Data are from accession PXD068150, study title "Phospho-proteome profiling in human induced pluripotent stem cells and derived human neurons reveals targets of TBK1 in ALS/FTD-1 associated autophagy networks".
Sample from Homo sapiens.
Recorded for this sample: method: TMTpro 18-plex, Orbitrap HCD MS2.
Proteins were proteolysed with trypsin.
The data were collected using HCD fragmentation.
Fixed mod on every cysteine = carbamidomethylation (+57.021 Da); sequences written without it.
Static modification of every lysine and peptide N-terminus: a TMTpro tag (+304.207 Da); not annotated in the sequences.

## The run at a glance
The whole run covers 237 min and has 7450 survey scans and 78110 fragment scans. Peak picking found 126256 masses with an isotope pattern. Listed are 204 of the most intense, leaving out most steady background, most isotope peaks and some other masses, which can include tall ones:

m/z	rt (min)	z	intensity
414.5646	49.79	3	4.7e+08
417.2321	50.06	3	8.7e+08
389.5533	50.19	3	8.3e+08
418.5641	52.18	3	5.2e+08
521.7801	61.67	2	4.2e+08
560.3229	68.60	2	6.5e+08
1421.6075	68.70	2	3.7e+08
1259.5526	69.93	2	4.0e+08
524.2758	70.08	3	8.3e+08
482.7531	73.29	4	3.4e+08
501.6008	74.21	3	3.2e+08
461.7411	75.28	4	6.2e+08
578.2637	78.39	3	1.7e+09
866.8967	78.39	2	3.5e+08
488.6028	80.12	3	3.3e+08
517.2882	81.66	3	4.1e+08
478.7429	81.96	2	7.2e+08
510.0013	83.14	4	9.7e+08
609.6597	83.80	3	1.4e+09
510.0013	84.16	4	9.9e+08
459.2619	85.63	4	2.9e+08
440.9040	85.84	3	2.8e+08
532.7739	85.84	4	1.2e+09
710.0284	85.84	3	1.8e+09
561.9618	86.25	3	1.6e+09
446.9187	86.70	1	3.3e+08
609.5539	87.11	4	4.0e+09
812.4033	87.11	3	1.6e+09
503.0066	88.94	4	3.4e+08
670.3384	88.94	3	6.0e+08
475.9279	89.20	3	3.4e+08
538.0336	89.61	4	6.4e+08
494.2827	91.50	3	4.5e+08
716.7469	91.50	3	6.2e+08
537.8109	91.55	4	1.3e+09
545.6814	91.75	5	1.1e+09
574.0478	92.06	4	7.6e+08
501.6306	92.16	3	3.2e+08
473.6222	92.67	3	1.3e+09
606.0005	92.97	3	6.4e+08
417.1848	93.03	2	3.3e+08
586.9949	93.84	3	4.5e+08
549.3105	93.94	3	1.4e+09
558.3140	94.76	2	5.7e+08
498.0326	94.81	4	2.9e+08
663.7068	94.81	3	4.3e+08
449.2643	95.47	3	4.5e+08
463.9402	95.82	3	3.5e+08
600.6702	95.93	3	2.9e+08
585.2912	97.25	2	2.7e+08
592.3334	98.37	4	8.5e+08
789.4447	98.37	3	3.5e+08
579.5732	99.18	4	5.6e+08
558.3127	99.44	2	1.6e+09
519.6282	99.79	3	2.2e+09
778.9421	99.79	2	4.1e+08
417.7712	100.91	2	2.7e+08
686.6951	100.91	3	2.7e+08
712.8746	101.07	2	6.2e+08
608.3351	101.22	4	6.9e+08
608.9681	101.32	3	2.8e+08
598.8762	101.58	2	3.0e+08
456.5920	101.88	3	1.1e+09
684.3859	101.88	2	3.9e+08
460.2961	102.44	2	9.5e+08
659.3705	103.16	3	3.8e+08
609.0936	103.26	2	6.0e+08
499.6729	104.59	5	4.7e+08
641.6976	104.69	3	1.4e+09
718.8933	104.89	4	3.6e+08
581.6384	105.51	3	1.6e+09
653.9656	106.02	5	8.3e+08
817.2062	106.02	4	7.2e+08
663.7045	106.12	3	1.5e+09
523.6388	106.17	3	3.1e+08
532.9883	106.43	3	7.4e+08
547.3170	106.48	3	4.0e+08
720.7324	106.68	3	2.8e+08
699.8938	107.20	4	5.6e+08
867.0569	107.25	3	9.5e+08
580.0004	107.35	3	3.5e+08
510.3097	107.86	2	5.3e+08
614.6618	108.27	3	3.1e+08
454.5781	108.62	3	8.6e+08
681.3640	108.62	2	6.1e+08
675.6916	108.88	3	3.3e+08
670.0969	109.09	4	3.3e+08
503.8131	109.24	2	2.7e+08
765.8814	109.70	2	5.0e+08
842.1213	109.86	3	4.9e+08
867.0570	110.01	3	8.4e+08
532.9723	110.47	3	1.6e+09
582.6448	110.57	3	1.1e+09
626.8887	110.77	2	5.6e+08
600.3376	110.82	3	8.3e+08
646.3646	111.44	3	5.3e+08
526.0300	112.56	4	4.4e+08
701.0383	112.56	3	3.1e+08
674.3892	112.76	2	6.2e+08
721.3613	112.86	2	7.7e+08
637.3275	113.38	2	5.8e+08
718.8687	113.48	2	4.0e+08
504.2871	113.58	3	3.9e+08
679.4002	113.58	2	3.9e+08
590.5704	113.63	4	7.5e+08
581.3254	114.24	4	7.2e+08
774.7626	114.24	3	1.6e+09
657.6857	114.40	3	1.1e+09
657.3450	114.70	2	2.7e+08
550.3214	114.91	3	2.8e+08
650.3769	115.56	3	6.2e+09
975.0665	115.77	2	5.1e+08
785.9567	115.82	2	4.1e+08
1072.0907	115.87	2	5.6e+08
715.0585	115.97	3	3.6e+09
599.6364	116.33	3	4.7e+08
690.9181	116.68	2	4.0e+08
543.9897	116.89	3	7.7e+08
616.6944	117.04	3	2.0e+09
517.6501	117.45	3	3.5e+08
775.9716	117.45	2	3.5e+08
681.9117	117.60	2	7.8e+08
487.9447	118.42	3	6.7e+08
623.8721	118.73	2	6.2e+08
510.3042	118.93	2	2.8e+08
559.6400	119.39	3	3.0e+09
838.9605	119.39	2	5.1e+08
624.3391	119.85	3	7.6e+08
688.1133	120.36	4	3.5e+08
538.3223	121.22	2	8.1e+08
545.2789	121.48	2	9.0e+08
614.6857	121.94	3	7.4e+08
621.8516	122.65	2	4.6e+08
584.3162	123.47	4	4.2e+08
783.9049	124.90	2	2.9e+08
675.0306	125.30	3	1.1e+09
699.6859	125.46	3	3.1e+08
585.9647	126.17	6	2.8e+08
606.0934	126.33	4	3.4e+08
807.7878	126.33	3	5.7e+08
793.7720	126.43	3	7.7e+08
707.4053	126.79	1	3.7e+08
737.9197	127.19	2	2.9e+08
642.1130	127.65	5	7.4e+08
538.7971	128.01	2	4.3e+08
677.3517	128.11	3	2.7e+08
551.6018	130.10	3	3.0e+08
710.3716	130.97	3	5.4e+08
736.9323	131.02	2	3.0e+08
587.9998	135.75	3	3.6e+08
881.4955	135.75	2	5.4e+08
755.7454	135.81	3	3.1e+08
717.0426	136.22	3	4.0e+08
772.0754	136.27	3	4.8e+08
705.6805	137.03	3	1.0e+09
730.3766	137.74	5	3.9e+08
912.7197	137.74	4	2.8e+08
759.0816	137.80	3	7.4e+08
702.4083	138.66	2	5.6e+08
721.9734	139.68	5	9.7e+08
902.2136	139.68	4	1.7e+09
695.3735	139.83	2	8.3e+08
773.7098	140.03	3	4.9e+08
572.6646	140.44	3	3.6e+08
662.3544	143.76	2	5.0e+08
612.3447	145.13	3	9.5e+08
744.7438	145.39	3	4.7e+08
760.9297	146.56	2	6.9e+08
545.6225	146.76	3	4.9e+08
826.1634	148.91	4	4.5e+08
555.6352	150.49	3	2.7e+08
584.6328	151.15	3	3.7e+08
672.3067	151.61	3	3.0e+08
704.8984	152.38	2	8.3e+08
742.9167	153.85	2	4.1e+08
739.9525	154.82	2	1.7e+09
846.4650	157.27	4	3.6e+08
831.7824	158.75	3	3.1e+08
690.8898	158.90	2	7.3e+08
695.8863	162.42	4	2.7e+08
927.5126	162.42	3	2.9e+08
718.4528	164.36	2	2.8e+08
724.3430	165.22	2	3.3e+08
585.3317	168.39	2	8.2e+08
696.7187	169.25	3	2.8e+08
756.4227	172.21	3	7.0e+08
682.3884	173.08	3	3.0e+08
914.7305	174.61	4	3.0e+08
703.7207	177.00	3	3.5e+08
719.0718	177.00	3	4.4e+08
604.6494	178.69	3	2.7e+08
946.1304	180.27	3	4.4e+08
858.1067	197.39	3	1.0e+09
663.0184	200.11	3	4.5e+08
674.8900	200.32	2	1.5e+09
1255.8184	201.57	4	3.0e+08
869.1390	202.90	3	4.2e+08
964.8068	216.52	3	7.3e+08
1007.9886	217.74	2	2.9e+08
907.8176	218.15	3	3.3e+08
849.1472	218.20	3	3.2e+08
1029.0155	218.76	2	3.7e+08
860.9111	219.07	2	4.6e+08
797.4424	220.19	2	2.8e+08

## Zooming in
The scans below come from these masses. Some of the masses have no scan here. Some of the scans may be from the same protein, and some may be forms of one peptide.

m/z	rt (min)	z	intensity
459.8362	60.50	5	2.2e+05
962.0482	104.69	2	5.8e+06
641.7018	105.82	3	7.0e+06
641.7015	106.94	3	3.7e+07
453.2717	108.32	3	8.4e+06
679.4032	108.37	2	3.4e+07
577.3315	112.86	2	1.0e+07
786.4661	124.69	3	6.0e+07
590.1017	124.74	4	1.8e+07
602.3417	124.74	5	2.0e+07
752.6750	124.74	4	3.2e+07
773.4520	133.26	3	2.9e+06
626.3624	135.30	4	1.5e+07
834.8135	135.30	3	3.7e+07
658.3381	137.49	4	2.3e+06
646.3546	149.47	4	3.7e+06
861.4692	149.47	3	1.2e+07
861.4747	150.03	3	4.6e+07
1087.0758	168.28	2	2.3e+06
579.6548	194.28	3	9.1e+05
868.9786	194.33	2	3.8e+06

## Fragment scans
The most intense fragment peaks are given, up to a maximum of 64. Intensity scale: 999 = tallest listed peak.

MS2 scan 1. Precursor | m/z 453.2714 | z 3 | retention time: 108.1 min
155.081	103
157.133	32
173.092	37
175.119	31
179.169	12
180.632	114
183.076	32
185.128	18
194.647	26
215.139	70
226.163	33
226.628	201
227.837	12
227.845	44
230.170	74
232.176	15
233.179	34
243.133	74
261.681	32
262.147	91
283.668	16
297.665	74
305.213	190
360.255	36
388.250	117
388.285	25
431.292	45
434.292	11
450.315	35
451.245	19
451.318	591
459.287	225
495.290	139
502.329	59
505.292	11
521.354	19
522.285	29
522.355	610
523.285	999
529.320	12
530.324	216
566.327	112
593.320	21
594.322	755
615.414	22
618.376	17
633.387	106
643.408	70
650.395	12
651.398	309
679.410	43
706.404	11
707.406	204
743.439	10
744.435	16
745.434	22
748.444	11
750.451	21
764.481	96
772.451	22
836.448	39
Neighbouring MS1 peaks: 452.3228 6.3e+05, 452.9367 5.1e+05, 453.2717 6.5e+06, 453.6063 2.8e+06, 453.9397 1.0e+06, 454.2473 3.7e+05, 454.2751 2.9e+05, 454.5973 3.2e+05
Top hit: M[+15.9949]AALEAK
Chance of being right: 99%
Marked peaks: 523.285 -> b2, 594.322 -> b3, 522.355 -> y2, 451.318 -> y1, 651.398 -> y3, 459.287 -> b2-CH4SO, 530.324 -> b3-CH4SO, 707.406 -> b4, 305.213 -> tag ion, 495.290 -> a2, 566.327 -> a3, 633.387 -> y3-H2O, 764.481 -> y4, 243.133 -> LE internal, 215.139 -> LE-CO internal, 643.408 -> b4-CH4SO, 679.410 -> a4, 836.448 -> b5, 226.163 -> y1²⁺, 157.133 -> AL-CO internal, 261.681 -> y2²⁺, 772.451 -> b5-CH4SO, 185.128 -> AL internal, 434.292 -> y1-NH3

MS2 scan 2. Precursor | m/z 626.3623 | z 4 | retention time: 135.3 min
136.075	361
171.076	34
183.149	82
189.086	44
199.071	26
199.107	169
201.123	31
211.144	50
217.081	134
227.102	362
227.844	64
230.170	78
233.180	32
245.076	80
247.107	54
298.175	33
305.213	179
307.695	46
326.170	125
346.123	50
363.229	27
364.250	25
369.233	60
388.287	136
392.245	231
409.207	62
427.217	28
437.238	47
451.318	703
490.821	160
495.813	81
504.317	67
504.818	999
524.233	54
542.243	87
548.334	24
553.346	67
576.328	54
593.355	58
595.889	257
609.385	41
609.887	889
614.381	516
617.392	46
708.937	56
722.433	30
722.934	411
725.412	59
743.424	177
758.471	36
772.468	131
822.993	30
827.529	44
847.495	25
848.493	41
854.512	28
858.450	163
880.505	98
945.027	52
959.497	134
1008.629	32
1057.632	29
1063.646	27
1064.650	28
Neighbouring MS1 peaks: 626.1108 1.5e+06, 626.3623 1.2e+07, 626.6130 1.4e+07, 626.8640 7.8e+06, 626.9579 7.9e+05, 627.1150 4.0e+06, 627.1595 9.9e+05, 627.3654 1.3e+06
Top hit: SPSKPLPEVTDEYK
Chance of being right: 99%
Marked peaks: 504.818 -> b4²⁺, 609.887 -> b6²⁺, 451.318 -> y1, 614.381 -> y2, 722.934 -> b8²⁺, 227.102 -> PE internal, 136.075 -> Imm-Y, 392.245 -> b1, 305.213 -> tag ion, 743.424 -> y3, 199.107 -> PE-CO internal, 858.450 -> y4, 217.081 -> TD internal, 959.497 -> y5, 772.468 -> b9²⁺, 326.170 -> PEV internal, 880.505 -> b11²⁺, 542.243 -> PEVTD internal, 183.149 -> PL-CO internal, 495.813 -> b4-H2O²⁺, 245.076 -> DE internal, 553.346 -> b5²⁺, 725.412 -> y3-H2O, 576.328 -> b3, 945.027 -> b12²⁺, 211.144 -> PL internal, 346.123 -> TDE internal, 437.238 -> PLPE internal, 617.392 -> PSK internal, 307.695 -> y2²⁺, 189.086 -> TD-CO internal, 827.529 -> PSKPL internal, 1008.629 -> b4, 201.123 -> VT internal, 822.993 -> b10²⁺, 427.217 -> PEVT internal, 199.071 -> TD-H2O internal, 364.250 -> a1, 548.334 -> a3

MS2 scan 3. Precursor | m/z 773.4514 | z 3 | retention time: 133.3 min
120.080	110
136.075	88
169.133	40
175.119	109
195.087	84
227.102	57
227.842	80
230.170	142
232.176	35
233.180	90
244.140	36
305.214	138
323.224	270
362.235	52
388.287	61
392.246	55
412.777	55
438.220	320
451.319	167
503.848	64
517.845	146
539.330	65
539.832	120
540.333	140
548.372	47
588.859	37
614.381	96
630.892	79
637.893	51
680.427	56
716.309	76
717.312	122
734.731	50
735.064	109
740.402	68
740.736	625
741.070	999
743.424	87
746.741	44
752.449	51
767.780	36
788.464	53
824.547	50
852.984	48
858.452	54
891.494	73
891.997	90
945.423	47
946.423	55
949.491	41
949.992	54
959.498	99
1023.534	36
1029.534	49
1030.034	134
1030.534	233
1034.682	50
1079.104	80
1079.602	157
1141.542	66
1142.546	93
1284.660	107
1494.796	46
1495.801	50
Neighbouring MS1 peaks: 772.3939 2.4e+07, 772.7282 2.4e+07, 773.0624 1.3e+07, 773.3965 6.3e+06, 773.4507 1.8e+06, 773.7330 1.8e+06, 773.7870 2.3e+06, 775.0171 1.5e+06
Relative to scan 2, the neutral mass is about 184.09 Da lighter. Recurring here: scan 2's b1, y1, y2, y3, y4 and y5. Moved by the same mass, divided by the ion's charge: scan 2's b4 to 824.547 (b2 here), b4²⁺ to 412.777 (b2²⁺ here), b6²⁺ to 517.845 (b4²⁺ here), b8²⁺ to 630.892 (b6²⁺ here), b9²⁺ to 680.427 (b7²⁺ here).
Top hit: SKPLPEVTDEYK
Chance of being right: 99%
Marked peaks: 451.319 -> y1, 517.845 -> b4²⁺, 305.214 -> tag ion, 1284.660 -> y8, 959.498 -> y5, 614.381 -> y2, 136.075 -> Imm-Y, 743.424 -> y3, 630.892 -> b6²⁺, 680.427 -> b7²⁺, 412.777 -> b2²⁺, 392.246 -> b1, 858.452 -> y4, 788.464 -> b9²⁺, 1495.801 -> y10 isotope, 824.547 -> b2, 1034.682 -> b4, 852.984 -> b10²⁺, 1494.796 -> y10, 767.780 -> precursor-NH3³⁺

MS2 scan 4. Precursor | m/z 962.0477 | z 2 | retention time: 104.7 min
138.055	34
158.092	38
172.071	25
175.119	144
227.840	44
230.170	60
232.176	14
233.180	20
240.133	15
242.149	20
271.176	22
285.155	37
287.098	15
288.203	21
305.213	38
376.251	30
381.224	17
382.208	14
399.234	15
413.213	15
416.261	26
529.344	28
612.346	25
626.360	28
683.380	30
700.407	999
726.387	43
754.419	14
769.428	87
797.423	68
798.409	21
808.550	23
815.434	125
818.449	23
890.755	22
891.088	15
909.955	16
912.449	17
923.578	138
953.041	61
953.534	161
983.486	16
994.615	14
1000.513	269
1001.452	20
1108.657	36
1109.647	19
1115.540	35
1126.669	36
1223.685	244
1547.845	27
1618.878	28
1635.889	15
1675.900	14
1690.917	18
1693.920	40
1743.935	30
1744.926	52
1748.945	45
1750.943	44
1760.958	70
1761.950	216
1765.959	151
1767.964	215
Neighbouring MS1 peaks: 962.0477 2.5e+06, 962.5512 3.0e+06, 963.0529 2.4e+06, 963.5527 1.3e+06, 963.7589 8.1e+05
Top hit: AKDANN[+0.9840]GNLQLR
Chance of being right: 99%
Marked peaks: 700.407 -> y6, 1000.513 -> y9, 1223.685 -> b6, 953.534 -> precursor-NH3²⁺, 175.119 -> y1, 923.578 -> b3, 815.434 -> y7, 953.041 -> precursor-H2O²⁺, 305.213 -> tag ion, 158.092 -> y1-NH3, 285.155 -> GNL internal, 1108.657 -> b5, 1115.540 -> y10, 376.251 -> b1, 683.380 -> y6-NH3, 529.344 -> y4, 626.360 -> y5-NH3, 1547.845 -> y11, 416.261 -> y3, 612.346 -> b6²⁺, 172.071 -> GN internal, 818.449 -> b10²⁺, 808.550 -> b2, 271.176 -> y2-NH3, 798.409 -> y7-NH3, 288.203 -> y2, 242.149 -> LQ internal, 912.449 -> y8-NH3, 983.486 -> y9-NH3, 287.098 -> NN[+0.9840]G internal, 399.234 -> y3-NH3, 1635.889 -> b10, 413.213 -> GNLQ internal, 994.615 -> b4, 754.419 -> b9²⁺

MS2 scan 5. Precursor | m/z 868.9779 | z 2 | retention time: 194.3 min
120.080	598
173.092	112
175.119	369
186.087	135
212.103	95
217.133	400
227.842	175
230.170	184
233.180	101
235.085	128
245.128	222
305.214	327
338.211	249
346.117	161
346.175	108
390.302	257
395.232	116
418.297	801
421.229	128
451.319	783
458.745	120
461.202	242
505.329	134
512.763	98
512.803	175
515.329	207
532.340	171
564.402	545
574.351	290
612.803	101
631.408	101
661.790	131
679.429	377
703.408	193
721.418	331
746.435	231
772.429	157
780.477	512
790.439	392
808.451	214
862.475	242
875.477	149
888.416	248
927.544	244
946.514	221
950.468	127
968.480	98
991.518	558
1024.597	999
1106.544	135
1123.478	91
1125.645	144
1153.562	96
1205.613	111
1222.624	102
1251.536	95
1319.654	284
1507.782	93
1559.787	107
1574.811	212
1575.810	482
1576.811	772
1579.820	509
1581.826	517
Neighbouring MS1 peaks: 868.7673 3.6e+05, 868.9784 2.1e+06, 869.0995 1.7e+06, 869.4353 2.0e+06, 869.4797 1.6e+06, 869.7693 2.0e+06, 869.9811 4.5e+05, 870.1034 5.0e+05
Top hit: LNVDEAFEQLVR
Chance of being right: 99%
Marked peaks: 418.297 -> b1, 120.080 -> Imm-F, 991.518 -> y8, 175.119 -> y1, 305.214 -> tag ion, 1319.654 -> y11, 390.302 -> a1, 862.475 -> y7, 746.435 -> b4, 946.514 -> b6, 515.329 -> y4, 532.340 -> b2, 875.477 -> b5, 1106.544 -> y9, 1205.613 -> y10, 1222.624 -> b8, 631.408 -> b3

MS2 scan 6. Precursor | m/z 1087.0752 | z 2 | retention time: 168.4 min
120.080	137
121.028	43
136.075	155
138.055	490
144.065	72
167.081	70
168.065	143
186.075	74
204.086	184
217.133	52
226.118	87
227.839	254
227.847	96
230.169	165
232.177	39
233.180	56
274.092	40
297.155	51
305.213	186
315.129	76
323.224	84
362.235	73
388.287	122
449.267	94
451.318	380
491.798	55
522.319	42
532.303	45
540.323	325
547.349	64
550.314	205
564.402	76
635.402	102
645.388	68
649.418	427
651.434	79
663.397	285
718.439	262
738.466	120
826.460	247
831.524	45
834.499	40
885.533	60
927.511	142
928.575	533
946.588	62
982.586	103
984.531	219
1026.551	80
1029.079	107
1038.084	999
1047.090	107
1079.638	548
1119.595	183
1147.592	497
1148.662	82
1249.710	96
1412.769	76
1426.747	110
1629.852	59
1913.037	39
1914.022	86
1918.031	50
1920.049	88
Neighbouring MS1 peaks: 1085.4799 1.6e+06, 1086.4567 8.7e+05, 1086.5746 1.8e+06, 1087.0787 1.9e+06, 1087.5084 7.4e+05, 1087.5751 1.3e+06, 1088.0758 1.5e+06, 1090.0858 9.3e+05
Top hit: GSTIYTGYPLS[+79.9663]PTK
Chance of being right: 99%
Marked peaks: 1038.084 -> precursor-H3PO4²⁺, 928.575 -> y6-H3PO4, 1147.592 -> b8, 649.418 -> y3, 451.318 -> y1, 663.397 -> b4, 718.439 -> y4-H3PO4, 826.460 -> b5, 984.531 -> b7, 550.314 -> b3, 305.213 -> tag ion, 1119.595 -> a8, 136.075 -> Imm-Y, 927.511 -> b6, 1426.747 -> b11-H3PO4, 635.402 -> a4, 1249.710 -> y9-H3PO4, 449.267 -> b2, 1148.662 -> y8-H3PO4, 1026.551 -> y6, 1412.769 -> y10-H3PO4, 362.235 -> b1, 645.388 -> b4-H2O, 831.524 -> y5-H3PO4, 532.303 -> b3-H2O, 522.319 -> a3

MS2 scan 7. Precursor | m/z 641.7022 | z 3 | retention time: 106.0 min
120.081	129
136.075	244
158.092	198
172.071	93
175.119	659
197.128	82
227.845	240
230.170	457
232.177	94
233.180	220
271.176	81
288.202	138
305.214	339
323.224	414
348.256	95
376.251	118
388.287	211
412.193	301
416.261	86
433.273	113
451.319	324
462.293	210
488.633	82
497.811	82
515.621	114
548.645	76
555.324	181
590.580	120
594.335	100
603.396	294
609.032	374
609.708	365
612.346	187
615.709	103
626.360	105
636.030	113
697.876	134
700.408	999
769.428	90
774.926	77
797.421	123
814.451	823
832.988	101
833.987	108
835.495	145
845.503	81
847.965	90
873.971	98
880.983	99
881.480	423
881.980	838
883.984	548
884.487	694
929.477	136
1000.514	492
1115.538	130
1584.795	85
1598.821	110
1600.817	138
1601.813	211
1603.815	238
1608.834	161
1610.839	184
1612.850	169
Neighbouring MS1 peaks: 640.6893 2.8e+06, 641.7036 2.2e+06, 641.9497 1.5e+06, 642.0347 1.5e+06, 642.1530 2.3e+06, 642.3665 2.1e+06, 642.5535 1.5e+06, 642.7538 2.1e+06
The same neutral mass as scan 4, in a different charge state. A modification may sit on another residue here, which would move the fragments between the two sites. Recurring here: scan 4's b1, b6²⁺, y1, y2, y3, y6, y9 and y10.
Top hit: AKDAN[+0.9840]NGNLQLR
Chance of being right: 99%
Marked peaks: 700.408 -> y6, 814.451 -> y7, 175.119 -> y1, 1000.514 -> y9, 305.214 -> tag ion, 462.293 -> b3²⁺, 158.092 -> y1-NH3, 612.346 -> b6²⁺, 555.324 -> b5²⁺, 288.202 -> y2, 929.477 -> y8, 697.876 -> b8²⁺, 1115.538 -> y10, 797.421 -> y7-NH3, 376.251 -> b1, 636.030 -> precursor-NH3³⁺, 626.360 -> y5-NH3, 348.256 -> a1, 416.261 -> y3, 497.811 -> b4²⁺, 271.176 -> y2-NH3

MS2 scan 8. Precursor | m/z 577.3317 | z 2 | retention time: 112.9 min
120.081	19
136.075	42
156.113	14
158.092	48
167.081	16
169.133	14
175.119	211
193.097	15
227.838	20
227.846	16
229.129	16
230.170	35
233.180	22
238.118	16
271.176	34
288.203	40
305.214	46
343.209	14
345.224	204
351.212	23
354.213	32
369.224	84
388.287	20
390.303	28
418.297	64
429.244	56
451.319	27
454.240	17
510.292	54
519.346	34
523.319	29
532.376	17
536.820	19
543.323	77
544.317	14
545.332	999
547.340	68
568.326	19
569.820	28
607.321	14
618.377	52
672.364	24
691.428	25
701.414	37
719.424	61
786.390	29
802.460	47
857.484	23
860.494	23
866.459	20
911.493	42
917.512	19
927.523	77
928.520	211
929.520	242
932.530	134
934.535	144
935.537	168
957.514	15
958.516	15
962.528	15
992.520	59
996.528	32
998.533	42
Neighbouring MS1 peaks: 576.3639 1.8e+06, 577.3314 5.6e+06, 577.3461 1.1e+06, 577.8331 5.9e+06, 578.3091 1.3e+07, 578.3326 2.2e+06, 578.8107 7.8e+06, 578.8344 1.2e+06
Top hit: LEATM[+15.9949]LR
Chance of being right: 99%
Marked peaks: 545.332 -> precursor-CH4SO²⁺, 175.119 -> y1, 543.323 -> y5-CH4SO, 547.340 -> b2, 418.297 -> b1, 719.424 -> b4, 618.377 -> b3, 158.092 -> y1-NH3, 802.460 -> b5-CH4SO, 305.214 -> tag ion, 288.203 -> y2, 701.414 -> b4-H2O, 271.176 -> y2-NH3, 519.346 -> a2, 390.303 -> a1, 691.428 -> a4, 672.364 -> y6-CH4SO, 866.459 -> b5, 568.326 -> precursor-H2O²⁺, 607.321 -> y5

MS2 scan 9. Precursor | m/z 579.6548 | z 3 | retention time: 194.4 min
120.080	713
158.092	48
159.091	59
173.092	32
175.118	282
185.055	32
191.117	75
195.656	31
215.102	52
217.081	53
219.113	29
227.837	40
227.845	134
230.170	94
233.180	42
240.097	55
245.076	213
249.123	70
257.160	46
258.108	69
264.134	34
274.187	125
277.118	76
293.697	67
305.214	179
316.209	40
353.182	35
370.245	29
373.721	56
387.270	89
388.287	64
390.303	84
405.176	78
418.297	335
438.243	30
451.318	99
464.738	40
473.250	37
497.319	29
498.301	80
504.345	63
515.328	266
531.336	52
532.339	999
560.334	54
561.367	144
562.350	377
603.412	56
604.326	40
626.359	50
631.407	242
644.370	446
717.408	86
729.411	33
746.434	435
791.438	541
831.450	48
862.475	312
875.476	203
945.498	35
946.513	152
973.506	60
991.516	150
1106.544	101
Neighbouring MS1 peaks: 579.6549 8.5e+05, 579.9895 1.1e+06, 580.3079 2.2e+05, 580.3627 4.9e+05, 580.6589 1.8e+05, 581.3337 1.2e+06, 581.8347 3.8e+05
Same neutral mass as scan 5, at another charge and at about the same time. Recurring here: scan 5's b4, b5, b6, y1, y4, y7, y8 and y9.
Top hit: LNVDEAFEQLVR
Chance of being right: 99%
Marked peaks: 532.339 -> b2, 120.080 -> Imm-F, 791.438 -> y6, 644.370 -> y5, 746.434 -> b4, 418.297 -> b1, 862.475 -> y7, 175.118 -> y1, 515.328 -> y4, 631.407 -> b3, 245.076 -> DE internal, 875.476 -> b5, 305.214 -> tag ion, 946.513 -> b6, 991.516 -> y8, 274.187 -> y2, 1106.544 -> y9, 387.270 -> y3, 390.303 -> a1, 498.301 -> y4-NH3, 405.176 -> FEQ internal, 277.118 -> FE internal, 191.117 -> AF-CO internal, 249.123 -> FE-CO internal, 258.108 -> EQ internal, 504.345 -> a2, 973.506 -> y8-H2O, 603.412 -> a3, 240.097 -> EQ-H2O internal, 217.081 -> DE-CO internal, 215.102 -> VD internal, 626.359 -> y5-H2O, 158.092 -> y1-NH3, 257.160 -> y2-NH3, 729.411 -> b4-NH3, 219.113 -> AF internal, 497.319 -> y4-H2O, 370.245 -> y3-NH3

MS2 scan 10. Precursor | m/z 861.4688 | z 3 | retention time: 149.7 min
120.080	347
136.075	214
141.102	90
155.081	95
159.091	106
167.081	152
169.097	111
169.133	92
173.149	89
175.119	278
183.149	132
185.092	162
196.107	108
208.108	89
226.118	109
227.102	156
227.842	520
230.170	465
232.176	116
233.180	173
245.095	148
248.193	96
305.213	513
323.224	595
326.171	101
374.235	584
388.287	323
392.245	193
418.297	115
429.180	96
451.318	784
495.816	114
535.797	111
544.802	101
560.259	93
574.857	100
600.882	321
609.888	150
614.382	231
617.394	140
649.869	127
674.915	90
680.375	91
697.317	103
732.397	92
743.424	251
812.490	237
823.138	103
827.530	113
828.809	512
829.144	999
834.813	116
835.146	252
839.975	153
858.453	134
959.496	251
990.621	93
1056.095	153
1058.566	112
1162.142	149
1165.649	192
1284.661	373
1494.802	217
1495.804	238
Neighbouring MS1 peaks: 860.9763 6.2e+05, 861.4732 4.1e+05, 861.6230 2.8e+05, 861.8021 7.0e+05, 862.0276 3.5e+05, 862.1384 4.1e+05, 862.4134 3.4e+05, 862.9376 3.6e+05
Relative to scan 2, this peptide measures about 79.96 Da heavier. Shared peaks include scan 2's y1, y2, y3, y4 and y5. Shifted by that mass, divided by the ion's charge: that scan's b4²⁺ to 544.802, b6²⁺ to 649.869.
Top hit: S[+79.9663]PSKPLPEVTDEYK
Chance of being right: 85%
Could also be: SPS[+79.9663]KPLPEVTDEYK [15%]
Marked peaks for the first candidate: 829.144 -> precursor-H3PO4³⁺ isotope, 451.318 -> y1, 305.213 -> tag ion, 828.809 -> precursor-H3PO4³⁺, 1284.661 -> y8, 600.882 -> b6-H3PO4²⁺, 959.496 -> y5, 743.424 -> y3, 1495.804 -> y10 isotope, 614.382 -> y2, 1494.802 -> y10, 136.075 -> Imm-Y, 1056.095 -> y13²⁺, 617.394 -> PSK internal, 858.453 -> y4, 649.869 -> b6²⁺, 495.816 -> b4-H3PO4²⁺, 827.530 -> PSKPL internal, 1058.566 -> y6, 535.797 -> b4-H2O²⁺, 326.171 -> PEV internal, 544.802 -> b4²⁺, 990.621 -> b4-H3PO4

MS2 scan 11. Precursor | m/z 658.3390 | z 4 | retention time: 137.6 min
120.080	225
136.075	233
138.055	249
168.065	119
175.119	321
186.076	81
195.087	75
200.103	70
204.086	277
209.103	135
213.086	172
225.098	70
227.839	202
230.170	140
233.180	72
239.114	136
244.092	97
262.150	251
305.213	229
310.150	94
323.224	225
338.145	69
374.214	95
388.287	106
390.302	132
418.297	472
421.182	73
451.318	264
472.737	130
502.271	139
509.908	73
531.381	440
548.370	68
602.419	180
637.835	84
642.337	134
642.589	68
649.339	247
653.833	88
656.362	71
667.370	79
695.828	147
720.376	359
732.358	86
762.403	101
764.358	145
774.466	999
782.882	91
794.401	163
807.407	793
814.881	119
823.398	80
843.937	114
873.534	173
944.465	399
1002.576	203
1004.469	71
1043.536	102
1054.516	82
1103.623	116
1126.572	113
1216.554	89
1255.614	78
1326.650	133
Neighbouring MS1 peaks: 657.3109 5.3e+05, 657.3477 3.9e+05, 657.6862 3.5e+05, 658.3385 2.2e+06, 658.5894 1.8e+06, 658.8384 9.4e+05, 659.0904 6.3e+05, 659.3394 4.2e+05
Top hit: ILAGDVETHAEM[+15.9949]VHSAFQAQR
Chance of being right: 99%
Marked peaks: 774.466 -> b5, 807.407 -> y7, 418.297 -> b1, 531.381 -> b2, 944.465 -> y8, 720.376 -> y6, 175.119 -> y1, 649.339 -> y5, 305.213 -> tag ion, 120.080 -> Imm-F, 1002.576 -> b7, 602.419 -> b3, 873.534 -> b6, 794.401 -> b12²⁺, 695.828 -> y12²⁺, 764.358 -> y13²⁺, 502.271 -> y4, 239.114 -> TH internal, 209.103 -> HA internal, 642.337 -> precursor-CH4SO⁴⁺, 1326.650 -> y12-CH4SO, 390.302 -> a1, 472.737 -> y8²⁺, 814.881 -> y14²⁺, 1103.623 -> b8, 843.937 -> b13²⁺, 1126.572 -> y10-CH4SO, 1043.536 -> y9, 244.092 -> AGD internal, 374.214 -> y3, 310.150 -> THA internal, 782.882 -> y14-CH4SO²⁺, 653.833 -> precursor-H2O⁴⁺, 732.358 -> y13-CH4SO²⁺, 1255.614 -> y11-CH4SO, 509.908 -> y13³⁺, 656.362 -> b10²⁺, 225.098 -> HS internal, 200.103 -> QA internal, 338.145 -> HAE internal, 642.589 -> precursor-CH4SO⁴⁺ isotope

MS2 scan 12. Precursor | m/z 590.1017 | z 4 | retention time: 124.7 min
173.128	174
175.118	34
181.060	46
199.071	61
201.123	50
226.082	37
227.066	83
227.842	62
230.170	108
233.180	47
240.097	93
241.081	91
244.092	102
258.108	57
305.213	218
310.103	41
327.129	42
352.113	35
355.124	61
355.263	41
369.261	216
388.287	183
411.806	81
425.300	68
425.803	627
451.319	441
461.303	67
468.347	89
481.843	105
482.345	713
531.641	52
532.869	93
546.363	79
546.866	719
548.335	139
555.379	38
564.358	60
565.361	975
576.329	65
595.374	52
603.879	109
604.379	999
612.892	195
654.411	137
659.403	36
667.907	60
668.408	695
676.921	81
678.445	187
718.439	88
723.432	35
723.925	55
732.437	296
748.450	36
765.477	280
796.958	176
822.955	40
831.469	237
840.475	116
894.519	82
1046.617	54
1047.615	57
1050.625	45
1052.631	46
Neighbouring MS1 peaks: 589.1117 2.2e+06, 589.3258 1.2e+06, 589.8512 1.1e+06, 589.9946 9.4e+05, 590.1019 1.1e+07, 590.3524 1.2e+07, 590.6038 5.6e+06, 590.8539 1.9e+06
Top hit: KIIEDQQESLNK
Chance of being right: 99%
Marked peaks: 604.379 -> b5²⁺, 565.361 -> y2, 546.866 -> b4²⁺, 482.345 -> b3²⁺, 668.408 -> b6²⁺, 425.803 -> b2²⁺, 451.319 -> y1, 732.437 -> b7²⁺, 765.477 -> y4, 831.469 -> b9-H2O²⁺, 305.213 -> tag ion, 369.261 -> b1²⁺, 678.445 -> y3, 796.958 -> b8²⁺, 173.128 -> SL-CO internal, 548.335 -> y2-NH3, 840.475 -> b9²⁺, 244.092 -> DQ internal, 240.097 -> QE-H2O internal, 894.519 -> y5, 258.108 -> QE internal, 723.925 -> b7-NH3²⁺, 595.374 -> b5-H2O²⁺, 201.123 -> SL internal, 659.403 -> b6-H2O²⁺, 748.450 -> y4-NH3, 723.432 -> b7-H2O²⁺

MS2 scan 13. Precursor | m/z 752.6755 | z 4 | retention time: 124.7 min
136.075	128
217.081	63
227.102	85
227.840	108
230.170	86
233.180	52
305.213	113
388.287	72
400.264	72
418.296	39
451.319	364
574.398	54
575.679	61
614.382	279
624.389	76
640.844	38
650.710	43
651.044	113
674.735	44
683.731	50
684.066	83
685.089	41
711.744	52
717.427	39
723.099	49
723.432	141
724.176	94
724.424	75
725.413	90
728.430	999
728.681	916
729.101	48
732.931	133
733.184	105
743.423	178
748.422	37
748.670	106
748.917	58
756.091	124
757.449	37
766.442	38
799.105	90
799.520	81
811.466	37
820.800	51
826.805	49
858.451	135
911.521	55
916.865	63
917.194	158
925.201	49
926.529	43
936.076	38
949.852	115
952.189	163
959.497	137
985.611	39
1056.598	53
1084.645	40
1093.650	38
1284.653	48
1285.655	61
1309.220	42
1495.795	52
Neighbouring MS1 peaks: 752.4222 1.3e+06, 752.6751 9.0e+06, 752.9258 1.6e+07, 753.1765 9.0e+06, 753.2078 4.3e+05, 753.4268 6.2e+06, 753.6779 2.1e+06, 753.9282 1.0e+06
Against scan 10, the neutral mass is about 425.29 Da heavier. The peaks in common include that scan's y1, y2, y3, y4, y5 and y8. Shifted by that mass, divided by the ion's charge: that scan's b4²⁺ to 757.449 (b7²⁺ here).
Top hit: IRRS[+79.9663]PSKPLPEVTDEYK
Chance of being right: 98%
Marked peaks: 451.319 -> y1, 614.382 -> y2, 743.423 -> y3, 959.497 -> y5, 858.451 -> y4, 136.075 -> Imm-Y, 305.213 -> tag ion, 748.670 -> precursor-NH3⁴⁺ isotope, 725.413 -> y3-H2O, 684.066 -> b12³⁺ isotope, 799.520 -> b4-H3PO4, 400.264 -> b4-H3PO4²⁺, 1285.655 -> y8 isotope, 748.917 -> precursor-NH3⁴⁺ 2nd isotope, 574.398 -> b2, 683.731 -> b12³⁺, 1284.653 -> y8, 650.710 -> b11³⁺, 418.296 -> b1, 757.449 -> b7²⁺, 748.422 -> precursor-NH3⁴⁺

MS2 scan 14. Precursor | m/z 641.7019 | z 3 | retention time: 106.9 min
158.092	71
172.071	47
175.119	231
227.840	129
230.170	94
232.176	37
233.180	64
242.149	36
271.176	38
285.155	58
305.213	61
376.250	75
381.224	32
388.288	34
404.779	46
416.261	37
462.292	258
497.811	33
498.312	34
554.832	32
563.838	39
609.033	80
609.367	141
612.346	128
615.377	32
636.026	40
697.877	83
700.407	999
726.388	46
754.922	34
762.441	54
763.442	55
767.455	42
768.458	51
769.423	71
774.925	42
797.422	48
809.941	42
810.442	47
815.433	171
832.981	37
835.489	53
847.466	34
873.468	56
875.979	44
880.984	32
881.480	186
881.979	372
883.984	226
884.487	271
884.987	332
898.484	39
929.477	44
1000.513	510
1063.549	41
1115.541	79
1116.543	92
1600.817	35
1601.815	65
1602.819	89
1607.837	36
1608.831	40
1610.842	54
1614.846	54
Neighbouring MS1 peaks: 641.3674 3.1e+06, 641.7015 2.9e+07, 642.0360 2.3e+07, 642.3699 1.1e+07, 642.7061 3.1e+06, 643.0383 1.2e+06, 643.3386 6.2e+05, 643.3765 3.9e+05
The same precursor as scan 7. A modification may sit on another residue here, which would move the fragments between the two sites. Recurring here: scan 7's b6²⁺, b8²⁺, y1, y3, y6, y8, y9 and y10.
Top hit: AKDANN[+0.9840]GNLQLR
Chance of being right: 99%
Marked peaks: 700.407 -> y6, 1000.513 -> y9, 462.292 -> b3²⁺, 175.119 -> y1, 815.433 -> y7, 612.346 -> b6²⁺, 1116.543 -> y10 isotope, 697.877 -> b8²⁺, 1115.541 -> y10, 376.250 -> b1, 158.092 -> y1-NH3, 305.213 -> tag ion, 285.155 -> GNL internal, 810.442 -> b10-NH3²⁺ isotope, 172.071 -> GN internal, 404.779 -> b2²⁺, 929.477 -> y8, 809.941 -> b10-NH3²⁺, 636.026 -> precursor-NH3³⁺, 271.176 -> y2-NH3, 416.261 -> y3, 242.149 -> LQ internal, 498.312 -> b4²⁺ isotope, 497.811 -> b4²⁺, 554.832 -> b5²⁺

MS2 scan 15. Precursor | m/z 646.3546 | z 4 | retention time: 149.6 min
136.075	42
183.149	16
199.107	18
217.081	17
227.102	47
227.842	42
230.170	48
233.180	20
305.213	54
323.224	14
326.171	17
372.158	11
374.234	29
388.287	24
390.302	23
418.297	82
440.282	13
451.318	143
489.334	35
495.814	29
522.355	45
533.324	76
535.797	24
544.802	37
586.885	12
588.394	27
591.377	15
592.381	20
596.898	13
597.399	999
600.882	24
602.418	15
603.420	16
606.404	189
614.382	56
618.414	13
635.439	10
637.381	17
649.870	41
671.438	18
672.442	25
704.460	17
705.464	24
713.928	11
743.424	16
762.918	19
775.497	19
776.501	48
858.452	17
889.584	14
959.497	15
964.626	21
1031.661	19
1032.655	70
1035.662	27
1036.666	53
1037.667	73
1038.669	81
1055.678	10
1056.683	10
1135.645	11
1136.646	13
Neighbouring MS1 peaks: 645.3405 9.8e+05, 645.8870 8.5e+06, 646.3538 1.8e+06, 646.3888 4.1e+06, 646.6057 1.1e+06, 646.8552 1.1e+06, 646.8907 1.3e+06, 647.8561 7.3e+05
The same neutral mass as scan 10, at another charge and at about the same time. Recurring here: scan 10's b4²⁺, b6²⁺, y1, y2, y3, y4 and y5.
Top hit: S[+79.9663]PSKPLPEVTDEYK
Chance of being right: 85%
Could also be: SPS[+79.9663]KPLPEVTDEYK [10%]
Marked peaks for the first candidate: 451.318 -> y1, 614.382 -> y2, 305.213 -> tag ion, 136.075 -> Imm-Y, 649.870 -> b6²⁺, 544.802 -> b4²⁺, 495.814 -> b4-H3PO4²⁺, 535.797 -> b4-H2O²⁺, 600.882 -> b6-H3PO4²⁺, 762.918 -> b8²⁺, 858.452 -> y4, 743.424 -> y3, 959.497 -> y5, 713.928 -> b8-H3PO4²⁺

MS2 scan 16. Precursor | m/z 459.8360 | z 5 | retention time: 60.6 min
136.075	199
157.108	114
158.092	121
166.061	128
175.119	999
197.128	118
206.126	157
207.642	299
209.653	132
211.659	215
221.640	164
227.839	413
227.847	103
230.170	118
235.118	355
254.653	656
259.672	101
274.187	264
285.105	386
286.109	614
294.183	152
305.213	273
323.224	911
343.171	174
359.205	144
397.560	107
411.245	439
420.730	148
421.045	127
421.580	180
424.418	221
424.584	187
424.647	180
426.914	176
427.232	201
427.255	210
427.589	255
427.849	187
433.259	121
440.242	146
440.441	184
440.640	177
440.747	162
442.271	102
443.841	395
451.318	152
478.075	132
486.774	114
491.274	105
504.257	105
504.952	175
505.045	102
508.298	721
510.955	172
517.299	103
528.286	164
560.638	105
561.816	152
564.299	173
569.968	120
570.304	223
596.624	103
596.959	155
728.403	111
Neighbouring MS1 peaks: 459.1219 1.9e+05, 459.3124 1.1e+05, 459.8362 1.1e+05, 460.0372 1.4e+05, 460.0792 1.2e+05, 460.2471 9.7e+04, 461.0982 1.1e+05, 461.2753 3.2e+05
Top hit: no reliable match

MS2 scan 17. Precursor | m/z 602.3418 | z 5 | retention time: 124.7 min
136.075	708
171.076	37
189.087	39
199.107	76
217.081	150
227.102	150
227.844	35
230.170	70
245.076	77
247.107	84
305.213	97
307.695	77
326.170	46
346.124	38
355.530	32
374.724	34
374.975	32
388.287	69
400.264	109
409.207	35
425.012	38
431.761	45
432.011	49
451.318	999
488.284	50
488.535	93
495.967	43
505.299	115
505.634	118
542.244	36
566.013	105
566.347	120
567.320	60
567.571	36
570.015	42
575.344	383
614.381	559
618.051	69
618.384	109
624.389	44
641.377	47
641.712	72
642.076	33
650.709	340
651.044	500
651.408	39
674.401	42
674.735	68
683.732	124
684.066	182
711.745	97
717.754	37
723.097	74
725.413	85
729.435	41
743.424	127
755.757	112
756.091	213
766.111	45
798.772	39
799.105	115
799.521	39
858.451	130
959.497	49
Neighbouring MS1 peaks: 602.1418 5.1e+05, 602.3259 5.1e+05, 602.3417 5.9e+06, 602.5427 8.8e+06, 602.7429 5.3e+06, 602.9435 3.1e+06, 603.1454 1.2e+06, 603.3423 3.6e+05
The same neutral mass as scan 13, in a different charge state and at about the same time. The peaks in common include that scan's b11³⁺, b12³⁺, y1, y2, y3, y4 and y5.
Top hit: IRRS[+79.9663]PSKPLPEVTDEYK
Chance of being right: 95%
Marked peaks: 451.318 -> y1, 136.075 -> Imm-Y, 614.381 -> y2, 651.044 -> b11³⁺ isotope, 575.344 -> b9³⁺, 650.709 -> b11³⁺, 756.091 -> b14³⁺ isotope, 684.066 -> b12³⁺ isotope, 217.081 -> TD internal, 227.102 -> PE internal, 858.451 -> y4, 743.424 -> y3, 683.732 -> b12³⁺, 505.634 -> b7³⁺ isotope, 505.299 -> b7³⁺, 755.757 -> b14³⁺, 400.264 -> b4-H3PO4²⁺, 305.213 -> tag ion, 725.413 -> y3-H2O, 245.076 -> DE internal, 307.695 -> y2²⁺, 199.107 -> PE-CO internal, 959.497 -> y5, 326.170 -> PEV internal, 798.772 -> b15³⁺, 799.521 -> b4-H3PO4, 189.087 -> TD-CO internal, 346.124 -> TDE internal, 542.244 -> PEVTD internal

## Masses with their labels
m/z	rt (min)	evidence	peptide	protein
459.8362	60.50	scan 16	unlabelled	-
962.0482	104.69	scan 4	AKDANN[+0.9840]GNLQLR	SSB
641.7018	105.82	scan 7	AKDAN[+0.9840]NGNLQLR	SSB
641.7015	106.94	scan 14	AKDANN[+0.9840]GNLQLR	SSB
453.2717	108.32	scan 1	M[+15.9949]AALEAK	SSB
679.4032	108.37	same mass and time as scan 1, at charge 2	M[+15.9949]AALEAK	SSB
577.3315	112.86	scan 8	LEATM[+15.9949]LR	TBL3
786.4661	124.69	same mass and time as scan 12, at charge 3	KIIEDQQESLNK	SSB
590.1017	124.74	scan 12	KIIEDQQESLNK	SSB
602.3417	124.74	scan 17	IRRS[+79.9663]PSKPLPEVTDEYK	SSB
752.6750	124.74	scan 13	IRRS[+79.9663]PSKPLPEVTDEYK	SSB
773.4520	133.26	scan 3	SKPLPEVTDEYK	SSB
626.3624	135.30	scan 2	SPSKPLPEVTDEYK	SSB
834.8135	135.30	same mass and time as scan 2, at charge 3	SPSKPLPEVTDEYK	SSB
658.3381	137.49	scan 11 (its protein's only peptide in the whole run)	ILAGDVETHAEM[+15.9949]VHSAFQAQR	CAP2 (rests on one peptide)
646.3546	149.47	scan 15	S[+79.9663]PSKPLPEVTDEYK (site uncertain)	SSB
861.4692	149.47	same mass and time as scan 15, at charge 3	S[+79.9663]PSKPLPEVTDEYK (site uncertain)	SSB
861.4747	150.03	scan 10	S[+79.9663]PSKPLPEVTDEYK (site uncertain)	SSB
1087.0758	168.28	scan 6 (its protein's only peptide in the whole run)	GSTIYTGYPLS[+79.9663]PTK	HIPK1 (rests on one peptide)
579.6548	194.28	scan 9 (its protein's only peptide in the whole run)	LNVDEAFEQLVR	RRAS (rests on one peptide)
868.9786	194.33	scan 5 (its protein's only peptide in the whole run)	LNVDEAFEQLVR	RRAS (rests on one peptide)

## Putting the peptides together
- Scans 1, 2, 3, 4, 7, 10, 12, 13, 14, 15 and 17: 6 peptides of Lupus La protein (SSB, P05455). These scans cover residues 10-16, 89-105, 286-297 and 317-328 of its 408 residues.